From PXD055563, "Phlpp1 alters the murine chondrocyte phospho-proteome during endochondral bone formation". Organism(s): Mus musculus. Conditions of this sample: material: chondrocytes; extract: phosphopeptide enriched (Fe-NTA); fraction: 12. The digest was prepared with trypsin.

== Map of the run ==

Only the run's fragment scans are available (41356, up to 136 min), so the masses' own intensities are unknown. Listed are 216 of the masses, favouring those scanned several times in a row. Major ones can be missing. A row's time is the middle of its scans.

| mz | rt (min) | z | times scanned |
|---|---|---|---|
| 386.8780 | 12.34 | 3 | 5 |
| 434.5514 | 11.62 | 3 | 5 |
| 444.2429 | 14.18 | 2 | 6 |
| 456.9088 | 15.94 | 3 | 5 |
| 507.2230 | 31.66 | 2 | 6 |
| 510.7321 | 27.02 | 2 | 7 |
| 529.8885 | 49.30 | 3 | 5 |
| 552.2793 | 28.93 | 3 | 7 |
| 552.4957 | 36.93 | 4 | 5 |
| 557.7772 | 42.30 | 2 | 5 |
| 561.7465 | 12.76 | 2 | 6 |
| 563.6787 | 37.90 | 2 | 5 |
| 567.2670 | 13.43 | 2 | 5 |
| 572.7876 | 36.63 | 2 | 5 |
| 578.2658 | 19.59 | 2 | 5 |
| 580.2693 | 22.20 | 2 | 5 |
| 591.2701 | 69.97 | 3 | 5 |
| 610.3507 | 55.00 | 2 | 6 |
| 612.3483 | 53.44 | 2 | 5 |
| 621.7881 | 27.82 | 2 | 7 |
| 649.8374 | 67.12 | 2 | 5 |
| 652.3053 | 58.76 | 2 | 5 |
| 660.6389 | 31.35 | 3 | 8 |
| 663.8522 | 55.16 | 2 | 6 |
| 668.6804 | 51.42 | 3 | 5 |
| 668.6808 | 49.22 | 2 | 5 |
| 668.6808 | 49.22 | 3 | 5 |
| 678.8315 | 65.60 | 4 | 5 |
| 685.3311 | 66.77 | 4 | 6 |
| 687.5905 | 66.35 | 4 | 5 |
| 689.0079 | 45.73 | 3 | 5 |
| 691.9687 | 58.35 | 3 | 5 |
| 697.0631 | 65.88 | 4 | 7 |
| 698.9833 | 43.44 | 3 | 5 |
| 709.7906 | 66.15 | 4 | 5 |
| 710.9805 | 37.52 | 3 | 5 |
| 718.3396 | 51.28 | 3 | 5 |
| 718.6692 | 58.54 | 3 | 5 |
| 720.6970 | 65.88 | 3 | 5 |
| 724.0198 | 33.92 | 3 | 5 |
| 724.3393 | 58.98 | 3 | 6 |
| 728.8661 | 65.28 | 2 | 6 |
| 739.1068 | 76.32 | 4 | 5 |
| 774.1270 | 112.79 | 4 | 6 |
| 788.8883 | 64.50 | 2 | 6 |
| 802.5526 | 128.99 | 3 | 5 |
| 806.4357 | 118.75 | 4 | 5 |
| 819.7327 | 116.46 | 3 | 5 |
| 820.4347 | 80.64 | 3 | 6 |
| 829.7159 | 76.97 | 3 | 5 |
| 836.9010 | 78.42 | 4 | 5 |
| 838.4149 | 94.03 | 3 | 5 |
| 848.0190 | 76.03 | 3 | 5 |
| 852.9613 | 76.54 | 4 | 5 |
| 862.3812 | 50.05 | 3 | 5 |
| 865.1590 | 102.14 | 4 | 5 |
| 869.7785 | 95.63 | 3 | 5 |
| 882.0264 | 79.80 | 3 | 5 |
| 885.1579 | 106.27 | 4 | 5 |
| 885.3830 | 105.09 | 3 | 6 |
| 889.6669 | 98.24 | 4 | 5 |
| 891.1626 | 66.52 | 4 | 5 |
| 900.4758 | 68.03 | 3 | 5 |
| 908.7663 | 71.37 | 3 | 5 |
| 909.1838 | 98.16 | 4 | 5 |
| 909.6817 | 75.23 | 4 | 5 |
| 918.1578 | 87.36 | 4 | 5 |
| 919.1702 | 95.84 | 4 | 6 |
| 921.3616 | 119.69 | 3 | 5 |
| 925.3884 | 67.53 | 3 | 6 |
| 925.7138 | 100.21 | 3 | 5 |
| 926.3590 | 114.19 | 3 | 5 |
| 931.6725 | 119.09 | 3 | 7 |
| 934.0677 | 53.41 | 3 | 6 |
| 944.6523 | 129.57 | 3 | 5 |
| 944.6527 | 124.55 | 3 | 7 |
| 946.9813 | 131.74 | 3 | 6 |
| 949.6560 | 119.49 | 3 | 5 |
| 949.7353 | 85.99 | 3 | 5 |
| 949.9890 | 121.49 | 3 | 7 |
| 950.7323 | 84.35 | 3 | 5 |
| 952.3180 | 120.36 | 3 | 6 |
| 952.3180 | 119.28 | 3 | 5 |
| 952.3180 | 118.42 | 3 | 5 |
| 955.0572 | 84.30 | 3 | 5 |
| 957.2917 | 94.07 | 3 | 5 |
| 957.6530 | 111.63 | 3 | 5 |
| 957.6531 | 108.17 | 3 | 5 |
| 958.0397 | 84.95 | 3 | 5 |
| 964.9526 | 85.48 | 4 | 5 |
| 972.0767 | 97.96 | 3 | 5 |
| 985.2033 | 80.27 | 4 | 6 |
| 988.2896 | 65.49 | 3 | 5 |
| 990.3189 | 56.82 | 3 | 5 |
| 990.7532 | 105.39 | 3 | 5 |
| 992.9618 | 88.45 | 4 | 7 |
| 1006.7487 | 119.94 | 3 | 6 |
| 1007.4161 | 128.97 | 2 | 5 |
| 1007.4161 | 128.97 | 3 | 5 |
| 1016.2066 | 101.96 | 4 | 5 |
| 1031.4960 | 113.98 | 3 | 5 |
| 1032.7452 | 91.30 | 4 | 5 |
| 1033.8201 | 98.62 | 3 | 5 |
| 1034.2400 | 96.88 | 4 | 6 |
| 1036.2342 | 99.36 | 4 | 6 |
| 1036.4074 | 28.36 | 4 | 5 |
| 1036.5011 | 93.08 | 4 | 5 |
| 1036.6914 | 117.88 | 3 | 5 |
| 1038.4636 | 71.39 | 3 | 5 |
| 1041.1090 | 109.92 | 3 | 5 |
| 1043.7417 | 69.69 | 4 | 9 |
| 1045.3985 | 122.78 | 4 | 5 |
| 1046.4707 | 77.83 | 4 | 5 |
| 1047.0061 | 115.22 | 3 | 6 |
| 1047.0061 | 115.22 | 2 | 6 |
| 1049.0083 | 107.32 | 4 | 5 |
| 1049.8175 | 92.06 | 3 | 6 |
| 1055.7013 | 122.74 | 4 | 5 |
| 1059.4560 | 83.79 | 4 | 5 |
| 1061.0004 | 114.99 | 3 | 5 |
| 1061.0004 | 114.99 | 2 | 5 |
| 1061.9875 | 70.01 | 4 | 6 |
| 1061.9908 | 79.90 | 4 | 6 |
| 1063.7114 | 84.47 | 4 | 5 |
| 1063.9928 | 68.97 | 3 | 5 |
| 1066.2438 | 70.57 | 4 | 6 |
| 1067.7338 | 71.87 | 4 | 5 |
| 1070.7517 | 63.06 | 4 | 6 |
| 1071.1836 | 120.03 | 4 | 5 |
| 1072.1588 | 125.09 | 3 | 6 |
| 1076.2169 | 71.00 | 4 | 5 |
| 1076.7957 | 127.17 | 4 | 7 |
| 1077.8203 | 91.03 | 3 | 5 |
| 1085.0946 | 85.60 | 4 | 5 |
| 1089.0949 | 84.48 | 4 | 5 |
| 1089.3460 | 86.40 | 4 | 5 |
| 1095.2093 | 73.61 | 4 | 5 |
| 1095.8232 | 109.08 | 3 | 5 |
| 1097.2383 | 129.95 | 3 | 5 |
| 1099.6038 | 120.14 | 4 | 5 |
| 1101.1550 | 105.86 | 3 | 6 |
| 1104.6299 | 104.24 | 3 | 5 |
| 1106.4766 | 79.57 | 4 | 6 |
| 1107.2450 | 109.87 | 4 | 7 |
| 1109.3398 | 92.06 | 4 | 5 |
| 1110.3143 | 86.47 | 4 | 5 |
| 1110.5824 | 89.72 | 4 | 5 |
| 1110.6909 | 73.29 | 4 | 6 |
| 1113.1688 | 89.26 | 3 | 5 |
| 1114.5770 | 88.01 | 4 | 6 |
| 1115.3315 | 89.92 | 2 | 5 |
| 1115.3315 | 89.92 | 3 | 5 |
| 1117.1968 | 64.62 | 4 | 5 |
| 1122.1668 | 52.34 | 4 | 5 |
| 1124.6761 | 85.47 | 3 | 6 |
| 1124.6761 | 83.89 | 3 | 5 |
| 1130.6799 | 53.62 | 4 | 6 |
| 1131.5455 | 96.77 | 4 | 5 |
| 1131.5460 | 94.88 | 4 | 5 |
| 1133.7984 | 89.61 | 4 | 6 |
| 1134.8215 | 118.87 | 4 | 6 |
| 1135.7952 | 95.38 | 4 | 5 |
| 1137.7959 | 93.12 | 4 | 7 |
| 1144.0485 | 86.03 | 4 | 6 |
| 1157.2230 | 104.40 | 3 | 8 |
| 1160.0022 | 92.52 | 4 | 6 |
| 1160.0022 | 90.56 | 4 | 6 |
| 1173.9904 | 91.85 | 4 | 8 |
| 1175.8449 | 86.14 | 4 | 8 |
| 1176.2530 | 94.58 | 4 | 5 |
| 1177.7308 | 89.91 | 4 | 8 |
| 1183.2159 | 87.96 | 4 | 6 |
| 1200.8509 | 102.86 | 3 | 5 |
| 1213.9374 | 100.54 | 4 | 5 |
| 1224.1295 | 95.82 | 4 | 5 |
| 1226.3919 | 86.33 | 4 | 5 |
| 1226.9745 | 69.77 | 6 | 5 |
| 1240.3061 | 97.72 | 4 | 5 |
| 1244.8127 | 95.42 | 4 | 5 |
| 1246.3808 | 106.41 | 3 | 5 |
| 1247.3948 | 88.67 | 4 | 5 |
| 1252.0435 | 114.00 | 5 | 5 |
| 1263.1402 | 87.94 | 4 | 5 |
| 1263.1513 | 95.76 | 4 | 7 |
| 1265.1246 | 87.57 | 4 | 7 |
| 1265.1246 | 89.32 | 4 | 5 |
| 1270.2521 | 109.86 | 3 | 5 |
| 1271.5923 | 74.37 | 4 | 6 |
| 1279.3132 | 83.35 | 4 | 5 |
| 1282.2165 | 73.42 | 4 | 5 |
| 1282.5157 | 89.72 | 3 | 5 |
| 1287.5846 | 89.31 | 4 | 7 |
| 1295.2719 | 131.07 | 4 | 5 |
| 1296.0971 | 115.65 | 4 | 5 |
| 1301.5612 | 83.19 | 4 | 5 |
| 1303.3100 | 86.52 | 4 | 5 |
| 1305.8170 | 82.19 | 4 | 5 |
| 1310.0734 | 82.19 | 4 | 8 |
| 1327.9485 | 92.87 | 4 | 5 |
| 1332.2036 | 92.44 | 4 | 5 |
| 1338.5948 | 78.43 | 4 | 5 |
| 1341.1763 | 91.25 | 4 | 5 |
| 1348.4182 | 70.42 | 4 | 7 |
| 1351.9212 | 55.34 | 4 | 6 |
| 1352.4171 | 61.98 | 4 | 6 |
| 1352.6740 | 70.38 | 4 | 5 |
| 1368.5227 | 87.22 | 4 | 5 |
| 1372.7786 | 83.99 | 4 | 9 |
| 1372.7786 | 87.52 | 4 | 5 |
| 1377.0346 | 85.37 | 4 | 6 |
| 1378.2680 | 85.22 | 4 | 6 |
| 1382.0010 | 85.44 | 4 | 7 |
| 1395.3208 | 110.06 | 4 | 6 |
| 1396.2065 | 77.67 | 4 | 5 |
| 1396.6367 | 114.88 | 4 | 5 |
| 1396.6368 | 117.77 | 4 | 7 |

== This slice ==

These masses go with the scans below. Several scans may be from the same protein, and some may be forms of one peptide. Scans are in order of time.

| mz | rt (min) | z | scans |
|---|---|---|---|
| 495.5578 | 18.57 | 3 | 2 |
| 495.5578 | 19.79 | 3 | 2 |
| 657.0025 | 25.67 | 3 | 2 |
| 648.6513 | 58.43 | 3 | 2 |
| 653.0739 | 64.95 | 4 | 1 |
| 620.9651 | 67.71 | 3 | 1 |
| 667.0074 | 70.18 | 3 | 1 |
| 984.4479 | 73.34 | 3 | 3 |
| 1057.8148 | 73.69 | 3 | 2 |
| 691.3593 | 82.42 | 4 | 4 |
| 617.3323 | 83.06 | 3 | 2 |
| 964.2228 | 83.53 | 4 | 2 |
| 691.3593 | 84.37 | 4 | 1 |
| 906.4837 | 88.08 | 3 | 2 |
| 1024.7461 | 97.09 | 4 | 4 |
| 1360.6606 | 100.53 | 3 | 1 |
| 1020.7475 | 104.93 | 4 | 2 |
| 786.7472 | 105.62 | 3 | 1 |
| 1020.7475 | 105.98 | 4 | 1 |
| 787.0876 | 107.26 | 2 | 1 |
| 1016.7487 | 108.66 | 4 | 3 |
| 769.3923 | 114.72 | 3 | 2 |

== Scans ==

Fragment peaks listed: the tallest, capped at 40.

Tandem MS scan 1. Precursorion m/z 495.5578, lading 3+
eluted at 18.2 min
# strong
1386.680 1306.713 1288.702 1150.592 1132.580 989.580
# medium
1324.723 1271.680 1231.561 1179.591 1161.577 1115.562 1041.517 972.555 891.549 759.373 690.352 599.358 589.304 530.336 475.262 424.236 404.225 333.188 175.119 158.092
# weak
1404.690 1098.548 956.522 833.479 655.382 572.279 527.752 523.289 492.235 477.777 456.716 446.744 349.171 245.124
Fragment matches: 158.09 (y1-NH3) | 175.12 (y1) | 245.12 (y2-NH3) | 333.19 (y3) | 349.17 (b3-H3PO4++) | 404.23 (y4) | 456.72 (b5-H3PO4++) | 475.26 (y5) | 492.24 (b6-H3PO4++) | 527.75 (b7-H3PO4++) | 530.34 (b2-H3PO4) | 572.28 (y6-NH3) | 589.30 (y6) | 690.35 (y7) | 759.37 (y8-H3PO4)
Suggested sequence: [+304.2071]-S[+79.9663]RS[+79.9663]TNAAASR
Est. probability: 99%

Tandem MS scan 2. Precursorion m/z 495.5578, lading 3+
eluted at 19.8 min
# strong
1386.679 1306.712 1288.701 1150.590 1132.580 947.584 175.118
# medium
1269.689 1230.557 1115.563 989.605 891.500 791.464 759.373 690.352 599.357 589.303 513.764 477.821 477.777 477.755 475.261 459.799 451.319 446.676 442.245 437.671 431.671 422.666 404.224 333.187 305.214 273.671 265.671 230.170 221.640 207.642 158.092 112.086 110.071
The same precursor as scan 1, but 2 min later. Shared peaks include scan 1's y1, y3, y4, y5, y6 and y7.
Fragment matches: 112.09 (Imm-R-NH3) | 158.09 (y1-NH3) | 175.12 (y1) | 265.67 (b2-H3PO4++) | 305.21 (whole tag) | 333.19 (y3) | 404.22 (y4) | 475.26 (y5) | 589.30 (y6) | 690.35 (y7) | 759.37 (y8-H3PO4)
Suggested sequence: [+304.2071]-S[+79.9663]RS[+79.9663]TNAAASR
Est. probability: 95%
Other possibilities: [+304.2071]-S[+79.9663]RST[+79.9663]NAAASR (prob. 5%)
The site of the modification is ambiguous.

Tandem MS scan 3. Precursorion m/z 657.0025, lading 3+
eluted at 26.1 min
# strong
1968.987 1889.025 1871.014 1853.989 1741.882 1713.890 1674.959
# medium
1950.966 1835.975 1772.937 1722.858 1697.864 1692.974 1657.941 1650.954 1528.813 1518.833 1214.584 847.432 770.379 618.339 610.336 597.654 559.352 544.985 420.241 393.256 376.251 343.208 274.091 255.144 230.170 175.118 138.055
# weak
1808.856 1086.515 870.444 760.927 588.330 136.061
Fragment matches: 175.12 (y1) | 255.14 (y2-NH3) | 343.21 (y3) | 393.26 (b4-H3PO4++) | 770.38 (y7) | 1086.52 (y11) | 1528.81 (b12-H3PO4) | 1968.99 (precursor)
Suggested sequence: [+304.2071]-RRVS[+79.9663]GSATPNSEAPR
Est. probability: 90%

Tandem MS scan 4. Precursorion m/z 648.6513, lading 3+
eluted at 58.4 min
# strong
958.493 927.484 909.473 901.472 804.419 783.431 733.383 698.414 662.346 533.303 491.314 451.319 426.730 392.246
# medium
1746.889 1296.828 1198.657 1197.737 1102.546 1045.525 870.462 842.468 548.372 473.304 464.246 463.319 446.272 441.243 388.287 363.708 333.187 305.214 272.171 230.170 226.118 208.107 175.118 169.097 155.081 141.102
Fragment matches: 141.10 (PA-CO internal) | 155.08 (PG internal) | 169.10 (PA internal) | 175.12 (y1) | 226.12 (GPA internal) | 305.21 (whole tag) | 333.19 (y3) | 392.25 (b1) | 446.27 (y4) | 463.32 (a2) | 473.30 (b2-H2O) | 491.31 (b2) | 533.30 (y5) | 662.35 (y6) | 733.38 (y7) | 804.42 (y8) | 901.47 (y9) | 958.49 (y10) | 1045.53 (y11) | 1102.55 (y12)
Suggested sequence: [+304.2071]-SVSS[+79.9663]PGSGPAAESLGTR
Est. probability: 85%
Other possibilities: [+304.2071]-SVS[+79.9663]SPGSGPAAESLGTR (prob. 15%)
The site of the modification is ambiguous.

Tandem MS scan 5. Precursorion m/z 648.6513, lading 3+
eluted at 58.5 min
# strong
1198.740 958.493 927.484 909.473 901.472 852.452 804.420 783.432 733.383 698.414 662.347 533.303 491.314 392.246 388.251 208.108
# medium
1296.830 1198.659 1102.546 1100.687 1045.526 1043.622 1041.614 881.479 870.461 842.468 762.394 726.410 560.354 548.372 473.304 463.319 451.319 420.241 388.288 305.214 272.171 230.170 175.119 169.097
Same precursor as scan 4 and at about the same time. Recurring here: scan 4's y5, y6, y7, y8, y9, y10, y11 and y12.
Fragment matches: 169.10 (PA internal) | 175.12 (y1) | 305.21 (whole tag) | 392.25 (b1) | 463.32 (a2) | 473.30 (b2-H2O) | 491.31 (b2) | 533.30 (y5) | 662.35 (y6) | 733.38 (y7) | 804.42 (y8) | 901.47 (y9) | 958.49 (y10) | 1045.53 (y11) | 1102.55 (y12)
Suggested sequence: [+304.2071]-SVSS[+79.9663]PGSGPAAESLGTR
Est. probability: 85%
Other possibilities: [+304.2071]-SVS[+79.9663]SPGSGPAAESLGTR (prob. 15%)
The site of the modification is ambiguous.

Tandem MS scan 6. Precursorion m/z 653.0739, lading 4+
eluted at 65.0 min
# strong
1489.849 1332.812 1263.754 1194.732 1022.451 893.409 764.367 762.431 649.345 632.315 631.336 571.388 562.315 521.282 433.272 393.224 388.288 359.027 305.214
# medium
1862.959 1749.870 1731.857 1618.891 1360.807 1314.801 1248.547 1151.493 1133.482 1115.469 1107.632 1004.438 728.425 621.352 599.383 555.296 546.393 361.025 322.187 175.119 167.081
Fragment matches: 175.12 (y1) | 305.21 (whole tag) | 322.19 (y2) | 393.22 (y3) | 433.27 (b1) | 521.28 (y4) | 546.39 (LK[+304.2071] internal) | 562.32 (b2) | 621.35 (a3) | 631.34 (b3-H2O) | 632.32 (b3-NH3) | 649.35 (b3) | 762.43 (b4) | 764.37 (y6) | 893.41 (y7) | 1004.44 (y8-H2O) | 1022.45 (y8) | 1133.48 (y9-H2O) | 1151.49 (y9) | 1194.73 (b5) | 1248.55 (y10) | 1263.75 (b6-H3PO4) | 1360.81 (b7-H3PO4) | 1489.85 (b8-H3PO4) | 1618.89 (b9-H3PO4) | 1749.87 (y12-H3PO4) | 1862.96 (b11-H3PO4)
Suggested sequence: [+304.2071]-QESLK[+304.2071]S[+79.9663]PEEEDQQAFR
Est. probability: 85%
Other possibilities: [+304.2071]-QES[+79.9663]LK[+304.2071]SPEEEDQQAFR (prob. 15%)
The site of the modification is ambiguous.

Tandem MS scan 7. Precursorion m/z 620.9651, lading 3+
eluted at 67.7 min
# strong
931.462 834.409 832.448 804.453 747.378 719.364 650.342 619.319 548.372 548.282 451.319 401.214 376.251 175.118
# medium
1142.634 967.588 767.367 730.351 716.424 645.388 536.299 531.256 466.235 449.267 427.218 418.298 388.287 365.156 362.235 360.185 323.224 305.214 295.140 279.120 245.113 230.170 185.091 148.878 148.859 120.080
Fragment matches: 120.08 (Imm-F) | 175.12 (y1) | 185.09 (PS internal) | 305.21 (whole tag) | 362.24 (b1) | 401.21 (y3) | 449.27 (b2) | 466.24 (y8++) | 531.26 (y4-NH3) | 536.30 (b3) | 548.28 (y4) | 619.32 (y5) | 650.34 (b4) | 719.36 (b5-H3PO4) | 730.35 (y6-NH3) | 747.38 (y6) | 832.45 (b6-H3PO4) | 834.41 (y7) | 931.46 (y8)
Suggested sequence: [+304.2071]-GSSNS[+79.9663]LPSQAFPER
Est. probability: 99%

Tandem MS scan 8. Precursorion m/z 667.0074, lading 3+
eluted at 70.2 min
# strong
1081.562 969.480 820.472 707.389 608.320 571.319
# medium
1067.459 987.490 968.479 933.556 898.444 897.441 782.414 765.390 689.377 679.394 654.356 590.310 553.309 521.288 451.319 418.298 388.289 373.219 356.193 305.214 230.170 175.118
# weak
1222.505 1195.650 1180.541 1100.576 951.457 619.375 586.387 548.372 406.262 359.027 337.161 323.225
Fragment matches: 175.12 (y1) | 305.21 (whole tag) | 356.19 (y3-NH3) | 373.22 (y3) | 406.26 (b1) | 521.29 (b2) | 553.31 (y5-H2O) | 571.32 (y5) | 590.31 (b3-H2O) | 608.32 (b3) | 654.36 (y6-H3PO4) | 679.39 (a4) | 689.38 (b4-H2O) | 707.39 (b4) | 782.41 (y7-H3PO4) | 820.47 (b5) | 897.44 (y8-H3PO4) | 933.56 (b6) | 968.48 (y9-H3PO4) | 1081.56 (y10-H3PO4)
Suggested sequence: [+304.2071]-TDSVIIADQT[+79.9663]PTPTR
Est. probability: 98%

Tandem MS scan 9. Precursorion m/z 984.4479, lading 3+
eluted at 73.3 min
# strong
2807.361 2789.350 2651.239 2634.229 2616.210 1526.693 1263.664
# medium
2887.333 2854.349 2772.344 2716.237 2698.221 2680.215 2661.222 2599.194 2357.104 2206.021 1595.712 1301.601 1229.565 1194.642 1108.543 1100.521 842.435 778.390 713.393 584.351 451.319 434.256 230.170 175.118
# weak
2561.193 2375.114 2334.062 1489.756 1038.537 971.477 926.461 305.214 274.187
Fragment matches: 175.12 (y1) | 274.19 (y2) | 305.21 (whole tag) | 434.26 (b1) | 584.35 (y5-CH4SO) | 713.39 (y6-CH4SO) | 778.39 (b4) | 842.44 (y7-CH4SO) | 971.48 (y8-CH4SO) | 1038.54 (b6) | 1100.52 (y9-CH4SO) | 1194.64 (b7) | 1229.57 (y10-CH4SO) | 1263.66 (b8-H3PO4) | 1489.76 (b10-H3PO4) | 1526.69 (y13-CH4SO) | 2206.02 (b16-H3PO4) | 2334.06 (b17-H3PO4)
Suggested sequence: [+304.2071]-ESQEFLRS[+79.9663]PEAEEEEEQVM[+15.9949]VR
Est. probability: 99%

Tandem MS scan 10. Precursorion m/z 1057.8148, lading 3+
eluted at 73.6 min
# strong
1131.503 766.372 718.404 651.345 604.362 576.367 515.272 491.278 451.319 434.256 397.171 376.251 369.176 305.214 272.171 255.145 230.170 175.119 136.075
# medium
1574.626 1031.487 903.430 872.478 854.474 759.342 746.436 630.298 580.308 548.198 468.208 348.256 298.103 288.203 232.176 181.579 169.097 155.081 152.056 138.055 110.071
Fragment matches: 136.08 (Imm-Y) | 175.12 (y1) | 255.15 (y2-NH3) | 272.17 (y2) | 305.21 (whole tag) | 348.26 (a1) | 376.25 (b1) | 515.27 (y4) | 630.30 (y5) | 746.44 (PSK[+304.2071]E internal) | 759.34 (y6) | 1131.50 (y10)
Suggested sequence: [+304.2071]-APSK[+304.2071]ESSEEEY[+79.9663]DSGVEEDGWPR
Est. probability: 25%
Other possibilities: [+304.2071]-APSK[+304.2071]ES[+79.9663]SEEEYDSGVEEDGWPR (prob. 25%); [+304.2071]-APS[+79.9663]K[+304.2071]ESSEEEYDSGVEEDGWPR (prob. 20%); [+304.2071]-APSK[+304.2071]ESS[+79.9663]EEEYDSGVEEDGWPR (prob. 20%)
The site of the modification is ambiguous.

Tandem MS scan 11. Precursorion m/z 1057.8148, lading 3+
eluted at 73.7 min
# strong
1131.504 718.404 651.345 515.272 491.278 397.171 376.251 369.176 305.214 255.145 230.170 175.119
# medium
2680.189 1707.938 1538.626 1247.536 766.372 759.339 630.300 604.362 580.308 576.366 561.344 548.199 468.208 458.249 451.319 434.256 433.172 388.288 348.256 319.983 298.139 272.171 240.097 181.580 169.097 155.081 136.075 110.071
Fragment matches: 136.08 (Imm-Y) | 175.12 (y1) | 255.15 (y2-NH3) | 272.17 (y2) | 305.21 (whole tag) | 348.26 (a1) | 376.25 (b1) | 458.25 (y3) | 515.27 (y4) | 561.34 (b5++) | 630.30 (y5) | 759.34 (y6) | 1131.50 (y10) | 1538.63 (y13)
Suggested sequence: [+304.2071]-APSK[+304.2071]ESS[+79.9663]EEEYDSGVEEDGWPR
Est. probability: 45%
Other possibilities: [+304.2071]-APSK[+304.2071]ES[+79.9663]SEEEYDSGVEEDGWPR (prob. 40%); none of these (prob. 15%)
The site of the modification is ambiguous.

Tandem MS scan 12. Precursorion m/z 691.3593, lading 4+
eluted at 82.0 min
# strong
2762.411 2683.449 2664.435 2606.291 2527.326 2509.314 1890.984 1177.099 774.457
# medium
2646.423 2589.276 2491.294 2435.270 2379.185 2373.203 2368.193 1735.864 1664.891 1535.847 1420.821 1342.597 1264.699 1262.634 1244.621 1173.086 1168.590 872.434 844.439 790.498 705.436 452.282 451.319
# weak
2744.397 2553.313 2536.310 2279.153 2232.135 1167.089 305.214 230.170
Fragment matches: 305.21 (whole tag) | 451.32 (y1) | 452.28 (b1) | 705.44 (b3) | 774.46 (b4-H3PO4) | 790.50 (y4) | 844.44 (a4) | 872.43 (b4) | 1244.62 (b8-H3PO4) | 1342.60 (b8) | 1420.82 (y9) | 1535.85 (y10) | 1664.89 (y11) | 1890.98 (y13) | 2762.41 (precursor)
Suggested sequence: [+304.2071]-FPRS[+79.9663]PEEDQQAFRPLEK[+304.2071]
Est. probability: 99%

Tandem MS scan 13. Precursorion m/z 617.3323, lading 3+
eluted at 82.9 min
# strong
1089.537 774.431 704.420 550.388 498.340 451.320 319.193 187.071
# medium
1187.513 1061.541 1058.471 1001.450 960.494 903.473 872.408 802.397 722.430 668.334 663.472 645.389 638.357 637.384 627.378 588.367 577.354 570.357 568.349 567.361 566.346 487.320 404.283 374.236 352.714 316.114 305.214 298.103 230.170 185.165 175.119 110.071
Fragment matches: 187.07 (GE internal) | 298.10 (GEE-H2O internal) | 305.21 (whole tag) | 316.11 (GEE internal) | 451.32 (y1) | 487.32 (b2-H3PO4) | 550.39 (y2) | 588.37 (b3-H3PO4) | 645.39 (b4-H3PO4) | 663.47 (y3) | 668.33 (b3-H2O) | 774.43 (b5-H3PO4) | 872.41 (b5) | 903.47 (b6-H3PO4) | 960.49 (b7-H3PO4) | 1001.45 (b6) | 1058.47 (b7) | 1089.54 (b8-H3PO4) | 1187.51 (b8)
Suggested sequence: [+304.2071]-S[+79.9663]LTGEEGELVK[+304.2071]
Est. probability: 98%

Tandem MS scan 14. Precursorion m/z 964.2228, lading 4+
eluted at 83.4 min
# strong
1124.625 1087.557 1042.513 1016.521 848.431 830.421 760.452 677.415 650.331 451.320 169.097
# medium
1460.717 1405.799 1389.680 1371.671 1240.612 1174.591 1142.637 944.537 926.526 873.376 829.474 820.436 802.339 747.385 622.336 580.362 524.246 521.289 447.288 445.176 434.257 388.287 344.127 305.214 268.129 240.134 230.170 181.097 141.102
Fragment matches: 141.10 (PA-CO internal) | 169.10 (PA internal) | 240.13 (PAA internal) | 305.21 (whole tag) | 344.13 (PMD internal) | 434.26 (b1) | 445.18 (PMDT internal) | 451.32 (y1) | 521.29 (b2) | 580.36 (y2) | 622.34 (a3) | 650.33 (b3) | 677.42 (y3) | 747.39 (b4) | 760.45 (y4-H3PO4) | 820.44 (a5) | 830.42 (b5-H2O) | 848.43 (b5) | 944.54 (y6-H3PO4) | 1016.52 (b7) | 1042.51 (y6) | 1087.56 (b8) | 1142.64 (y8-H3PO4) | 1174.59 (b9) | 1240.61 (y8) | 1371.67 (b11-H2O) | 1389.68 (b11) | 1460.72 (b12)
Suggested sequence: [+304.2071]-ESEPTPAASNTAPMDTTGAQAPALPTPST[+79.9663]PEK[+304.2071]
Est. probability: 95%

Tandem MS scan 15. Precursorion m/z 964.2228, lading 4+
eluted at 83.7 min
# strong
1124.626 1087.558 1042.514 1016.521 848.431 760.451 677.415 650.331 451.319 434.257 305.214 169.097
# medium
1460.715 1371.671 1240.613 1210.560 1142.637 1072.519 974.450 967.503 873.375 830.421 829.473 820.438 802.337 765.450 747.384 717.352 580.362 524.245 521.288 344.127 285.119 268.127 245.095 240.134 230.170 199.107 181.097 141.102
Same precursor as scan 14 and at about the same time. Recurring here: that scan's b7, b8, b12, y1, y2, y3, y6 and y8.
Fragment matches: 141.10 (PA-CO internal) | 169.10 (PA internal) | 181.10 (PT-H2O internal) | 199.11 (PT internal) | 240.13 (PAA internal) | 305.21 (whole tag) | 344.13 (PMD internal) | 434.26 (b1) | 451.32 (y1) | 521.29 (b2) | 580.36 (y2) | 650.33 (b3) | 677.42 (y3) | 747.38 (b4) | 760.45 (y4-H3PO4) | 820.44 (a5) | 830.42 (b5-H2O) | 848.43 (b5) | 1016.52 (b7) | 1042.51 (y6) | 1087.56 (b8) | 1142.64 (y8-H3PO4) | 1240.61 (y8) | 1371.67 (b11-H2O) | 1460.72 (b12)
Suggested sequence: [+304.2071]-ESEPTPAASNTAPMDTTGAQAPALPTPST[+79.9663]PEK[+304.2071]
Est. probability: 90%

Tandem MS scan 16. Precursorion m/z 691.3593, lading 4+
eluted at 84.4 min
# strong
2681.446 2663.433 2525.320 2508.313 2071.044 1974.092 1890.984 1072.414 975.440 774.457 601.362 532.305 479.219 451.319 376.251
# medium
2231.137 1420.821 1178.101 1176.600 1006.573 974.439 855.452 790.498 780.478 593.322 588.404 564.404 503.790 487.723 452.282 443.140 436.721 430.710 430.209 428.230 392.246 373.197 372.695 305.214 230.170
Same precursor as scan 12, but 2 min later. The peaks in common include that scan's b1, y1, y4, y9 and y13.
Fragment matches: 305.21 (whole tag) | 436.72 (b4++) | 451.32 (y1) | 452.28 (b1) | 774.46 (b4-H3PO4) | 790.50 (y4) | 1420.82 (y9) | 1890.98 (y13)
Suggested sequence: [+304.2071]-FPRS[+79.9663]PEEDQQAFRPLEK[+304.2071]
Est. probability: 90%

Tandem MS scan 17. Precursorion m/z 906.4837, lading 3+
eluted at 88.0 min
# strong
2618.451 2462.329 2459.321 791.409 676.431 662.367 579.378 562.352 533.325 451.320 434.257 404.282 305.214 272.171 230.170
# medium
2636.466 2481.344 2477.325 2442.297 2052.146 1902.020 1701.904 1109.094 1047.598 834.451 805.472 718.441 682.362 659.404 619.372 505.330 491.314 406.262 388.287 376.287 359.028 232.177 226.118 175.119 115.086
Fragment matches: 175.12 (y1) | 272.17 (y2) | 305.21 (whole tag) | 376.29 (a1) | 404.28 (b1) | 491.31 (b2) | 619.37 (b3) | 682.36 (y6-H3PO4) | 718.44 (b4) | 805.47 (b5) | 1047.60 (b7) | 1701.90 (y12-H3PO4) | 1902.02 (y14-H3PO4) | 2052.15 (b13)
Suggested sequence: [+304.2071]-VSQVSLESLEK[+304.2071]ENVQS[+79.9663]PR
Est. probability: 99%

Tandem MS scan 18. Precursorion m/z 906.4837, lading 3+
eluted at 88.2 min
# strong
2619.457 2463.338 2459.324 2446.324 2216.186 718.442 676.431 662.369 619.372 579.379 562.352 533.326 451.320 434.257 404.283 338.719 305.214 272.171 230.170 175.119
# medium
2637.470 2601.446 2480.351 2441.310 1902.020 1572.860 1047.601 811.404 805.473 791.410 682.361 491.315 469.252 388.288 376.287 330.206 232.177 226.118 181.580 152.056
Same precursor as scan 17 and at about the same time. Recurring here: scan 17's b1, b2, b3, b4, b5, b7, y1 and y2.
Fragment matches: 175.12 (y1) | 272.17 (y2) | 305.21 (whole tag) | 376.29 (a1) | 404.28 (b1) | 469.25 (y4-H3PO4) | 491.32 (b2) | 619.37 (b3) | 682.36 (y6-H3PO4) | 718.44 (b4) | 805.47 (b5) | 811.40 (y7-H3PO4) | 1047.60 (b7) | 1572.86 (y11-H3PO4) | 1902.02 (y14-H3PO4) | 2216.19 (y17-H3PO4)
Suggested sequence: [+304.2071]-VSQVSLESLEK[+304.2071]ENVQS[+79.9663]PR
Est. probability: 99%

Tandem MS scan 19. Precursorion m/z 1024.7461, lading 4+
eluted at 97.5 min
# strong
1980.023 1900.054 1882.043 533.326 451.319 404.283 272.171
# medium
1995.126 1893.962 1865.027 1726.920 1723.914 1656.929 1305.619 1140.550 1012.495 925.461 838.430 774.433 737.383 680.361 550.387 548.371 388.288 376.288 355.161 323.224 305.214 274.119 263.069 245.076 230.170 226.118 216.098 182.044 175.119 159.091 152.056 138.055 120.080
Fragment matches: 159.09 (Imm-W) | 175.12 (y1) | 216.10 (SQ internal) | 226.12 (PQ internal) | 263.07 (DM[+15.9949] internal) | 272.17 (y2) | 274.12 (SW internal) | 305.21 (whole tag) | 355.16 (PQE internal) | 376.29 (a1) | 404.28 (b1) | 533.33 (b2) | 680.36 (b3) | 737.38 (b4) | 774.43 (b5-CH4SO) | 838.43 (b5) | 925.46 (b6) | 1012.50 (b7) | 1140.55 (b8) | 1305.62 (b10-CH4SO) | 1656.93 (y12-H3PO4) | 1882.04 (y14-H3PO4) | 1980.02 (y14) | 1995.13 (y15-H3PO4)
Suggested sequence: [+304.2071]-VEM[+15.9949]GTSSQNDVDM[+15.9949]SWIPQETLNQINK[+304.2071]AS[+79.9663]PR
Est. probability: 85%
Other possibilities: [+304.2071]-VEM[+15.9949]GTSSQNDVDM[+15.9949]SWIPQET[+79.9663]LNQINK[+304.2071]ASPR (prob. 5%)
The site of the modification is ambiguous.

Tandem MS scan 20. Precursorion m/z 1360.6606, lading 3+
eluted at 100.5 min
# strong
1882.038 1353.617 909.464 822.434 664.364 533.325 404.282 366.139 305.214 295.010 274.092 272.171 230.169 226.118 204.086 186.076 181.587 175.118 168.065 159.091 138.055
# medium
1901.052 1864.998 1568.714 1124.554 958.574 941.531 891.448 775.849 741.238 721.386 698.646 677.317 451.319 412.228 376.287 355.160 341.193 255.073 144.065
Compared with scan 19, this peptide measures about 16.00 Da lighter. Recurring here: that scan's b1, b2, y1 and y2. Shifted by that mass: that scan's b3 to 664.36, b4 to 721.39, b5 to 822.43, b6 to 909.46, b8 to 1124.55.
Fragment matches: 159.09 (Imm-W) | 175.12 (y1) | 226.12 (PQ internal) | 272.17 (y2) | 305.21 (whole tag) | 341.19 (y3-H3PO4) | 355.16 (PQE internal) | 376.29 (a1) | 404.28 (b1) | 412.23 (y4-H3PO4) | 533.33 (b2) | 664.36 (b3) | 721.39 (b4) | 822.43 (b5) | 891.45 (b6-H2O) | 909.46 (b6) | 941.53 (y14-H3PO4++) | 958.57 (y6-H3PO4) | 1124.55 (b8) | 1353.62 (b10) | 1882.04 (y14-H3PO4)
Suggested sequence: [+304.2071]-VEMGTSSQNDVDM[+15.9949]SWIPQETLNQINK[+304.2071]AS[+79.9663]PR
Est. probability: 90%

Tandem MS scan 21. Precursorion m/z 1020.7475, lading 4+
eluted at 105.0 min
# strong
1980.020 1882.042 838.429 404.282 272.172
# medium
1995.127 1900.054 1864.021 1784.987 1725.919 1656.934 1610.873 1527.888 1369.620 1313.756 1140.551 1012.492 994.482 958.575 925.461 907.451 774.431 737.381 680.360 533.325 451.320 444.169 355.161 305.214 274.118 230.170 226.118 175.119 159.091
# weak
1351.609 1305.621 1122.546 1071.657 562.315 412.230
Same neutral mass as scan 20, at another charge, but 4 min later. A modification may sit on another residue here, which would move the fragments between the two sites. Recurring here: scan 20's b1, b2, y1 and y2.
Fragment matches: 159.09 (Imm-W) | 175.12 (y1) | 226.12 (PQ internal) | 272.17 (y2) | 274.12 (SW internal) | 305.21 (whole tag) | 355.16 (PQE internal) | 404.28 (b1) | 412.23 (y4-H3PO4) | 444.17 (NDVD internal) | 533.33 (b2) | 680.36 (b3) | 737.38 (b4) | 774.43 (b5-CH4SO) | 838.43 (b5) | 907.45 (b6-H2O) | 925.46 (b6) | 958.58 (y6-H3PO4) | 994.48 (b7-H2O) | 1012.49 (b7) | 1071.66 (y7-H3PO4) | 1122.55 (b8-H2O) | 1140.55 (b8) | 1305.62 (b10-CH4SO) | 1313.76 (y9-H3PO4) | 1351.61 (b10-H2O) | 1369.62 (b10) | 1527.89 (y11-H3PO4) | 1656.93 (y12-H3PO4) | 1784.99 (y13-H3PO4) | 1882.04 (y14-H3PO4) | 1980.02 (y14) | 1995.13 (y15-H3PO4)
Suggested sequence: [+304.2071]-VEM[+15.9949]GTSSQNDVDMSWIPQETLNQINK[+304.2071]AS[+79.9663]PR
Est. probability: 99%

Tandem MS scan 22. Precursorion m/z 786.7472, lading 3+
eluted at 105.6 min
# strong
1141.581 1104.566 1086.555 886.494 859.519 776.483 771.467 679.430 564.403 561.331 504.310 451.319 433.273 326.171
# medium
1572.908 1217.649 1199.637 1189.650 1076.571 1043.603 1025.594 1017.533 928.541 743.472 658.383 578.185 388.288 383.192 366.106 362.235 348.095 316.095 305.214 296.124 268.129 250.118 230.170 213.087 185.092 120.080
Fragment matches: 185.09 (PS internal) | 213.09 (PD internal) | 305.21 (whole tag) | 326.17 (PLD internal) | 348.10 (PST[+79.9663]-H2O internal) | 362.24 (b1) | 366.11 (PST[+79.9663] internal) | 383.19 (GPLD internal) | 433.27 (b2) | 451.32 (y1) | 504.31 (b3) | 561.33 (b4) | 564.40 (y2) | 578.19 (PST[+79.9663]PD internal) | 658.38 (b5) | 679.43 (y3) | 743.47 (a6) | 771.47 (b6) | 776.48 (y4) | 859.52 (y5-H3PO4) | 886.49 (b7) | 1017.53 (b8) | 1043.60 (y7-H3PO4) | 1076.57 (a9) | 1086.56 (b9-H2O) | 1104.57 (b9) | 1141.58 (y7) | 1189.65 (a10) | 1199.64 (b10-H2O) | 1217.65 (b10)
Suggested sequence: [+304.2071]-GAAGPLDMSLPST[+79.9663]PDIK[+304.2071]
Est. probability: 90%
Other possibilities: [+304.2071]-GAAGPLDMSLPS[+79.9663]TPDIK[+304.2071] (prob. 10%)
The site of the modification is ambiguous.

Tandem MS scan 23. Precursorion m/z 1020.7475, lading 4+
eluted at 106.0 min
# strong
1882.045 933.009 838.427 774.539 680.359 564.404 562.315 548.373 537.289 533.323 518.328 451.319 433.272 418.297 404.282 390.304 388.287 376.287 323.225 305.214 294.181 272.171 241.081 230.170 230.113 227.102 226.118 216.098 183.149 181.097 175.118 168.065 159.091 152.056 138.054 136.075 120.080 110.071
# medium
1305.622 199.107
The same precursor as scan 21. Recurring here: scan 21's b1, b2, b3, b5, y1 and y2.
Fragment matches: 159.09 (Imm-W) | 175.12 (y1) | 272.17 (y2) | 305.21 (whole tag) | 376.29 (a1) | 404.28 (b1) | 533.32 (b2) | 680.36 (b3) | 838.43 (b5) | 1305.62 (b10-CH4SO) | 1882.05 (y14-H3PO4)
Suggested sequence: [+304.2071]-VEM[+15.9949]GTSSQNDVDMSWIPQETLNQINK[+304.2071]AS[+79.9663]PR
Est. probability: 55%
Other possibilities: none of these (prob. 45%)

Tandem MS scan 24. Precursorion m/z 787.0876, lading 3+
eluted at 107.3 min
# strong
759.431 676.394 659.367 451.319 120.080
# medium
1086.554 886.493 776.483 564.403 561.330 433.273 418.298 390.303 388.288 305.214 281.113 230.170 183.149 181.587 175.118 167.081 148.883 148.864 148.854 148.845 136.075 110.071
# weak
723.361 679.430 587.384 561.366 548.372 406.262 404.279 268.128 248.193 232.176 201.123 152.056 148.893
Fragment matches: 305.21 (whole tag) | 433.27 (b2) | 451.32 (y1) | 561.33 (b4) | 564.40 (y2) | 679.43 (y3) | 776.48 (y4) | 886.49 (b7) | 1086.55 (b9-H2O)
Suggested sequence: [+304.2071]-GAAGPLDMSLPST[+79.9663]PDIK[+304.2071] isolated at M+1
Est. probability: 50%
Other possibilities: [+304.2071]-GAAGPLDMSLPS[+79.9663]TPDIK[+304.2071] isolated at M+1 (prob. 20%); [+304.2071]-GAAGPLDMS[+79.9663]LPSTPDIK[+304.2071] isolated at M+1 (prob. 15%); none of these (prob. 15%)
The site of the modification is ambiguous.

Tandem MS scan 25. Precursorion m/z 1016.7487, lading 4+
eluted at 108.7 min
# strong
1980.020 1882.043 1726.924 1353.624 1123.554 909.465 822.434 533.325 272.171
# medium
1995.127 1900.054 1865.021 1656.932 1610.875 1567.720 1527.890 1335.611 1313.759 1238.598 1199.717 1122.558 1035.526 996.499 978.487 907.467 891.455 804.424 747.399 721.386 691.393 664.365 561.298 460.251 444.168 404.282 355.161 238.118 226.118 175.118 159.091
Compared with scan 20, this peptide measures about 15.99 Da lighter. Recurring here: that scan's b2, b3, b4, b5, b6, b10, y1 and y2.
Fragment matches: 159.09 (Imm-W) | 175.12 (y1) | 226.12 (PQ internal) | 272.17 (y2) | 355.16 (PQE internal) | 404.28 (b1) | 444.17 (NDVD internal) | 533.33 (b2) | 664.37 (b3) | 721.39 (b4) | 804.42 (b5-H2O) | 822.43 (b5) | 891.46 (b6-H2O) | 909.47 (b6) | 978.49 (b7-H2O) | 996.50 (b7) | 1199.72 (y8-H3PO4) | 1238.60 (b9) | 1313.76 (y9-H3PO4) | 1335.61 (b10-H2O) | 1353.62 (b10) | 1527.89 (y11-H3PO4) | 1567.72 (b12) | 1656.93 (y12-H3PO4) | 1882.04 (y14-H3PO4) | 1980.02 (y14) | 1995.13 (y15-H3PO4)
Suggested sequence: [+304.2071]-VEMGTSSQNDVDMSWIPQETLNQINK[+304.2071]AS[+79.9663]PR
Est. probability: 99%

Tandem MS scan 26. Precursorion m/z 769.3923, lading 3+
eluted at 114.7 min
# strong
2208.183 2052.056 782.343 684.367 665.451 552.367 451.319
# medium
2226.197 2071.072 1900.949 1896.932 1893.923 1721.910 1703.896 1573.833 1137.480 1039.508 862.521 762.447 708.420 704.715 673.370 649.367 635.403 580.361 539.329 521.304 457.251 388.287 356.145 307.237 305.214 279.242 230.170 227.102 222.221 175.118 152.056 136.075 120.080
Fragment matches: 120.08 (Imm-F) | 136.08 (Imm-Y) | 305.21 (whole tag) | 356.15 (PEE internal) | 451.32 (y1) | 521.30 (b2-H3PO4) | 552.37 (y2) | 649.37 (y9++) | 665.45 (y3) | 684.37 (b3-H3PO4) | 782.34 (b3) | 1039.51 (b6-H3PO4) | 1137.48 (b6)
Suggested sequence: [+304.2071]-S[+79.9663]FYPEEVSSMVLTK[+304.2071] isolated at M+1
Est. probability: 90%

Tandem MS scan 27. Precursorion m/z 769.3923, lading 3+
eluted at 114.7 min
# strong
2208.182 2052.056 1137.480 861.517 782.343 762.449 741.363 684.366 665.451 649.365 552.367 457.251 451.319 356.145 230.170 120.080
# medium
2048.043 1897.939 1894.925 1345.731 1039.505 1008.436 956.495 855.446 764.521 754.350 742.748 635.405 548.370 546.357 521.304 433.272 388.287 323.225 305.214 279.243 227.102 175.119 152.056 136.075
Fragment matches: 120.08 (Imm-F) | 136.08 (Imm-Y) | 227.10 (PE internal) | 305.21 (whole tag) | 356.15 (PEE internal) | 451.32 (y1) | 521.30 (b2-H3PO4) | 552.37 (y2) | 649.37 (y9++) | 665.45 (y3) | 684.37 (b3-H3PO4) | 754.35 (a3) | 764.52 (y4) | 782.34 (b3) | 1008.44 (b5) | 1039.51 (b6-H3PO4) | 1137.48 (b6)
Suggested sequence: [+304.2071]-S[+79.9663]FYPEEVSSMVLTK[+304.2071] isolated at M+1
Est. probability: 95%

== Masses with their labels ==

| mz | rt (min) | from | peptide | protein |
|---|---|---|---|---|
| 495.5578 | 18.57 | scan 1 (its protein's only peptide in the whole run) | [+304.2071]-S[+79.9663]RS[+79.9663]TNAAASR | Arglu1 (rests on one peptide) |
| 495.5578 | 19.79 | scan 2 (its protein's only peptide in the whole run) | [+304.2071]-S[+79.9663]RS[+79.9663]TNAAASR (site uncertain) | Arglu1 (rests on one peptide) |
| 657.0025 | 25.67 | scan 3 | [+304.2071]-RRVS[+79.9663]GSATPNSEAPR | Ddx51 |
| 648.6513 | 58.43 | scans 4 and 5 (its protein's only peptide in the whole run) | [+304.2071]-SVSS[+79.9663]PGSGPAAESLGTR (site uncertain) | Trim66 (rests on one peptide) |
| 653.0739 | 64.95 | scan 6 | [+304.2071]-QESLK[+304.2071]S[+79.9663]PEEEDQQAFR (site uncertain) | Nes |
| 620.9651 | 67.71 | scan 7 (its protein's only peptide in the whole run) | [+304.2071]-GSSNS[+79.9663]LPSQAFPER | Dnmbp (rests on one peptide) |
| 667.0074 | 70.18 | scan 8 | [+304.2071]-TDSVIIADQT[+79.9663]PTPTR | Atf7 |
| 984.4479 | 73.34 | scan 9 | [+304.2071]-ESQEFLRS[+79.9663]PEAEEEEEQVM[+15.9949]VR | Nes |
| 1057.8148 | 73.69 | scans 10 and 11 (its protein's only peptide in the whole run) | [+304.2071]-APSK[+304.2071]ESS[+79.9663]EEEYDSGVEEDGWPR (site uncertain) | Clpx (rests on one peptide) |
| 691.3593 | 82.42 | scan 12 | [+304.2071]-FPRS[+79.9663]PEEDQQAFRPLEK[+304.2071] | Nes |
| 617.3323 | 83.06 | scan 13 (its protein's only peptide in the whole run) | [+304.2071]-S[+79.9663]LTGEEGELVK[+304.2071] | Sgpp1 (rests on one peptide) |
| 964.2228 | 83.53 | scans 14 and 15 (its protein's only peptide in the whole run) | [+304.2071]-ESEPTPAASNTAPMDTTGAQAPALPTPST[+79.9663]PEK[+304.2071] | Hsf1 (rests on one peptide) |
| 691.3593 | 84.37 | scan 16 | [+304.2071]-FPRS[+79.9663]PEEDQQAFRPLEK[+304.2071] | Nes |
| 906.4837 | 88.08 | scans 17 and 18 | [+304.2071]-VSQVSLESLEK[+304.2071]ENVQS[+79.9663]PR | Nes |
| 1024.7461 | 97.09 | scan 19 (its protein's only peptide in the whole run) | [+304.2071]-VEM[+15.9949]GTSSQNDVDM[+15.9949]SWIPQETLNQINK[+304.2071]AS[+79.9663]PR (site uncertain) | Ssr1 (rests on one peptide) |
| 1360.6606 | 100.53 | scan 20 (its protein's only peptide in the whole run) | [+304.2071]-VEMGTSSQNDVDM[+15.9949]SWIPQETLNQINK[+304.2071]AS[+79.9663]PR | Ssr1 (rests on one peptide) |
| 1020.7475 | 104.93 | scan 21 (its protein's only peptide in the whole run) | [+304.2071]-VEM[+15.9949]GTSSQNDVDMSWIPQETLNQINK[+304.2071]AS[+79.9663]PR | Ssr1 (rests on one peptide) |
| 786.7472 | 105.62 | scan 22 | [+304.2071]-GAAGPLDMSLPST[+79.9663]PDIK[+304.2071] (site uncertain) | Atf7 |
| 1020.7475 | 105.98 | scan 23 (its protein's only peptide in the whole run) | [+304.2071]-VEM[+15.9949]GTSSQNDVDMSWIPQETLNQINK[+304.2071]AS[+79.9663]PR (uncertain) | Ssr1, if the peptide is right (rests on one peptide) |
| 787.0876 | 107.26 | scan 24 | [+304.2071]-GAAGPLDMSLPST[+79.9663]PDIK[+304.2071] isolated at M+1 (site uncertain) | Atf7 |
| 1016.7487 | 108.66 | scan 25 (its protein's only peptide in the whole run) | [+304.2071]-VEMGTSSQNDVDMSWIPQETLNQINK[+304.2071]AS[+79.9663]PR | Ssr1 (rests on one peptide) |
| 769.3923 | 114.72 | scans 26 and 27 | [+304.2071]-S[+79.9663]FYPEEVSSMVLTK[+304.2071] isolated at M+1 | Hspa8 |

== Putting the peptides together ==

- Scans 6, 9, 12, 16, 17 and 18: 4 peptides of Nestin (Nes, Q6P5H2). These scans cover residues 685-701, 726-741, 879-896 and 956-976 of its 1864 residues.
- Scans 8, 22 and 24: 2 peptides of Cyclic AMP-dependent transcription factor ATF-7 (Atf7, Q3TZR9). These scans cover residues 42-56 and 89-105 of its 483 residues.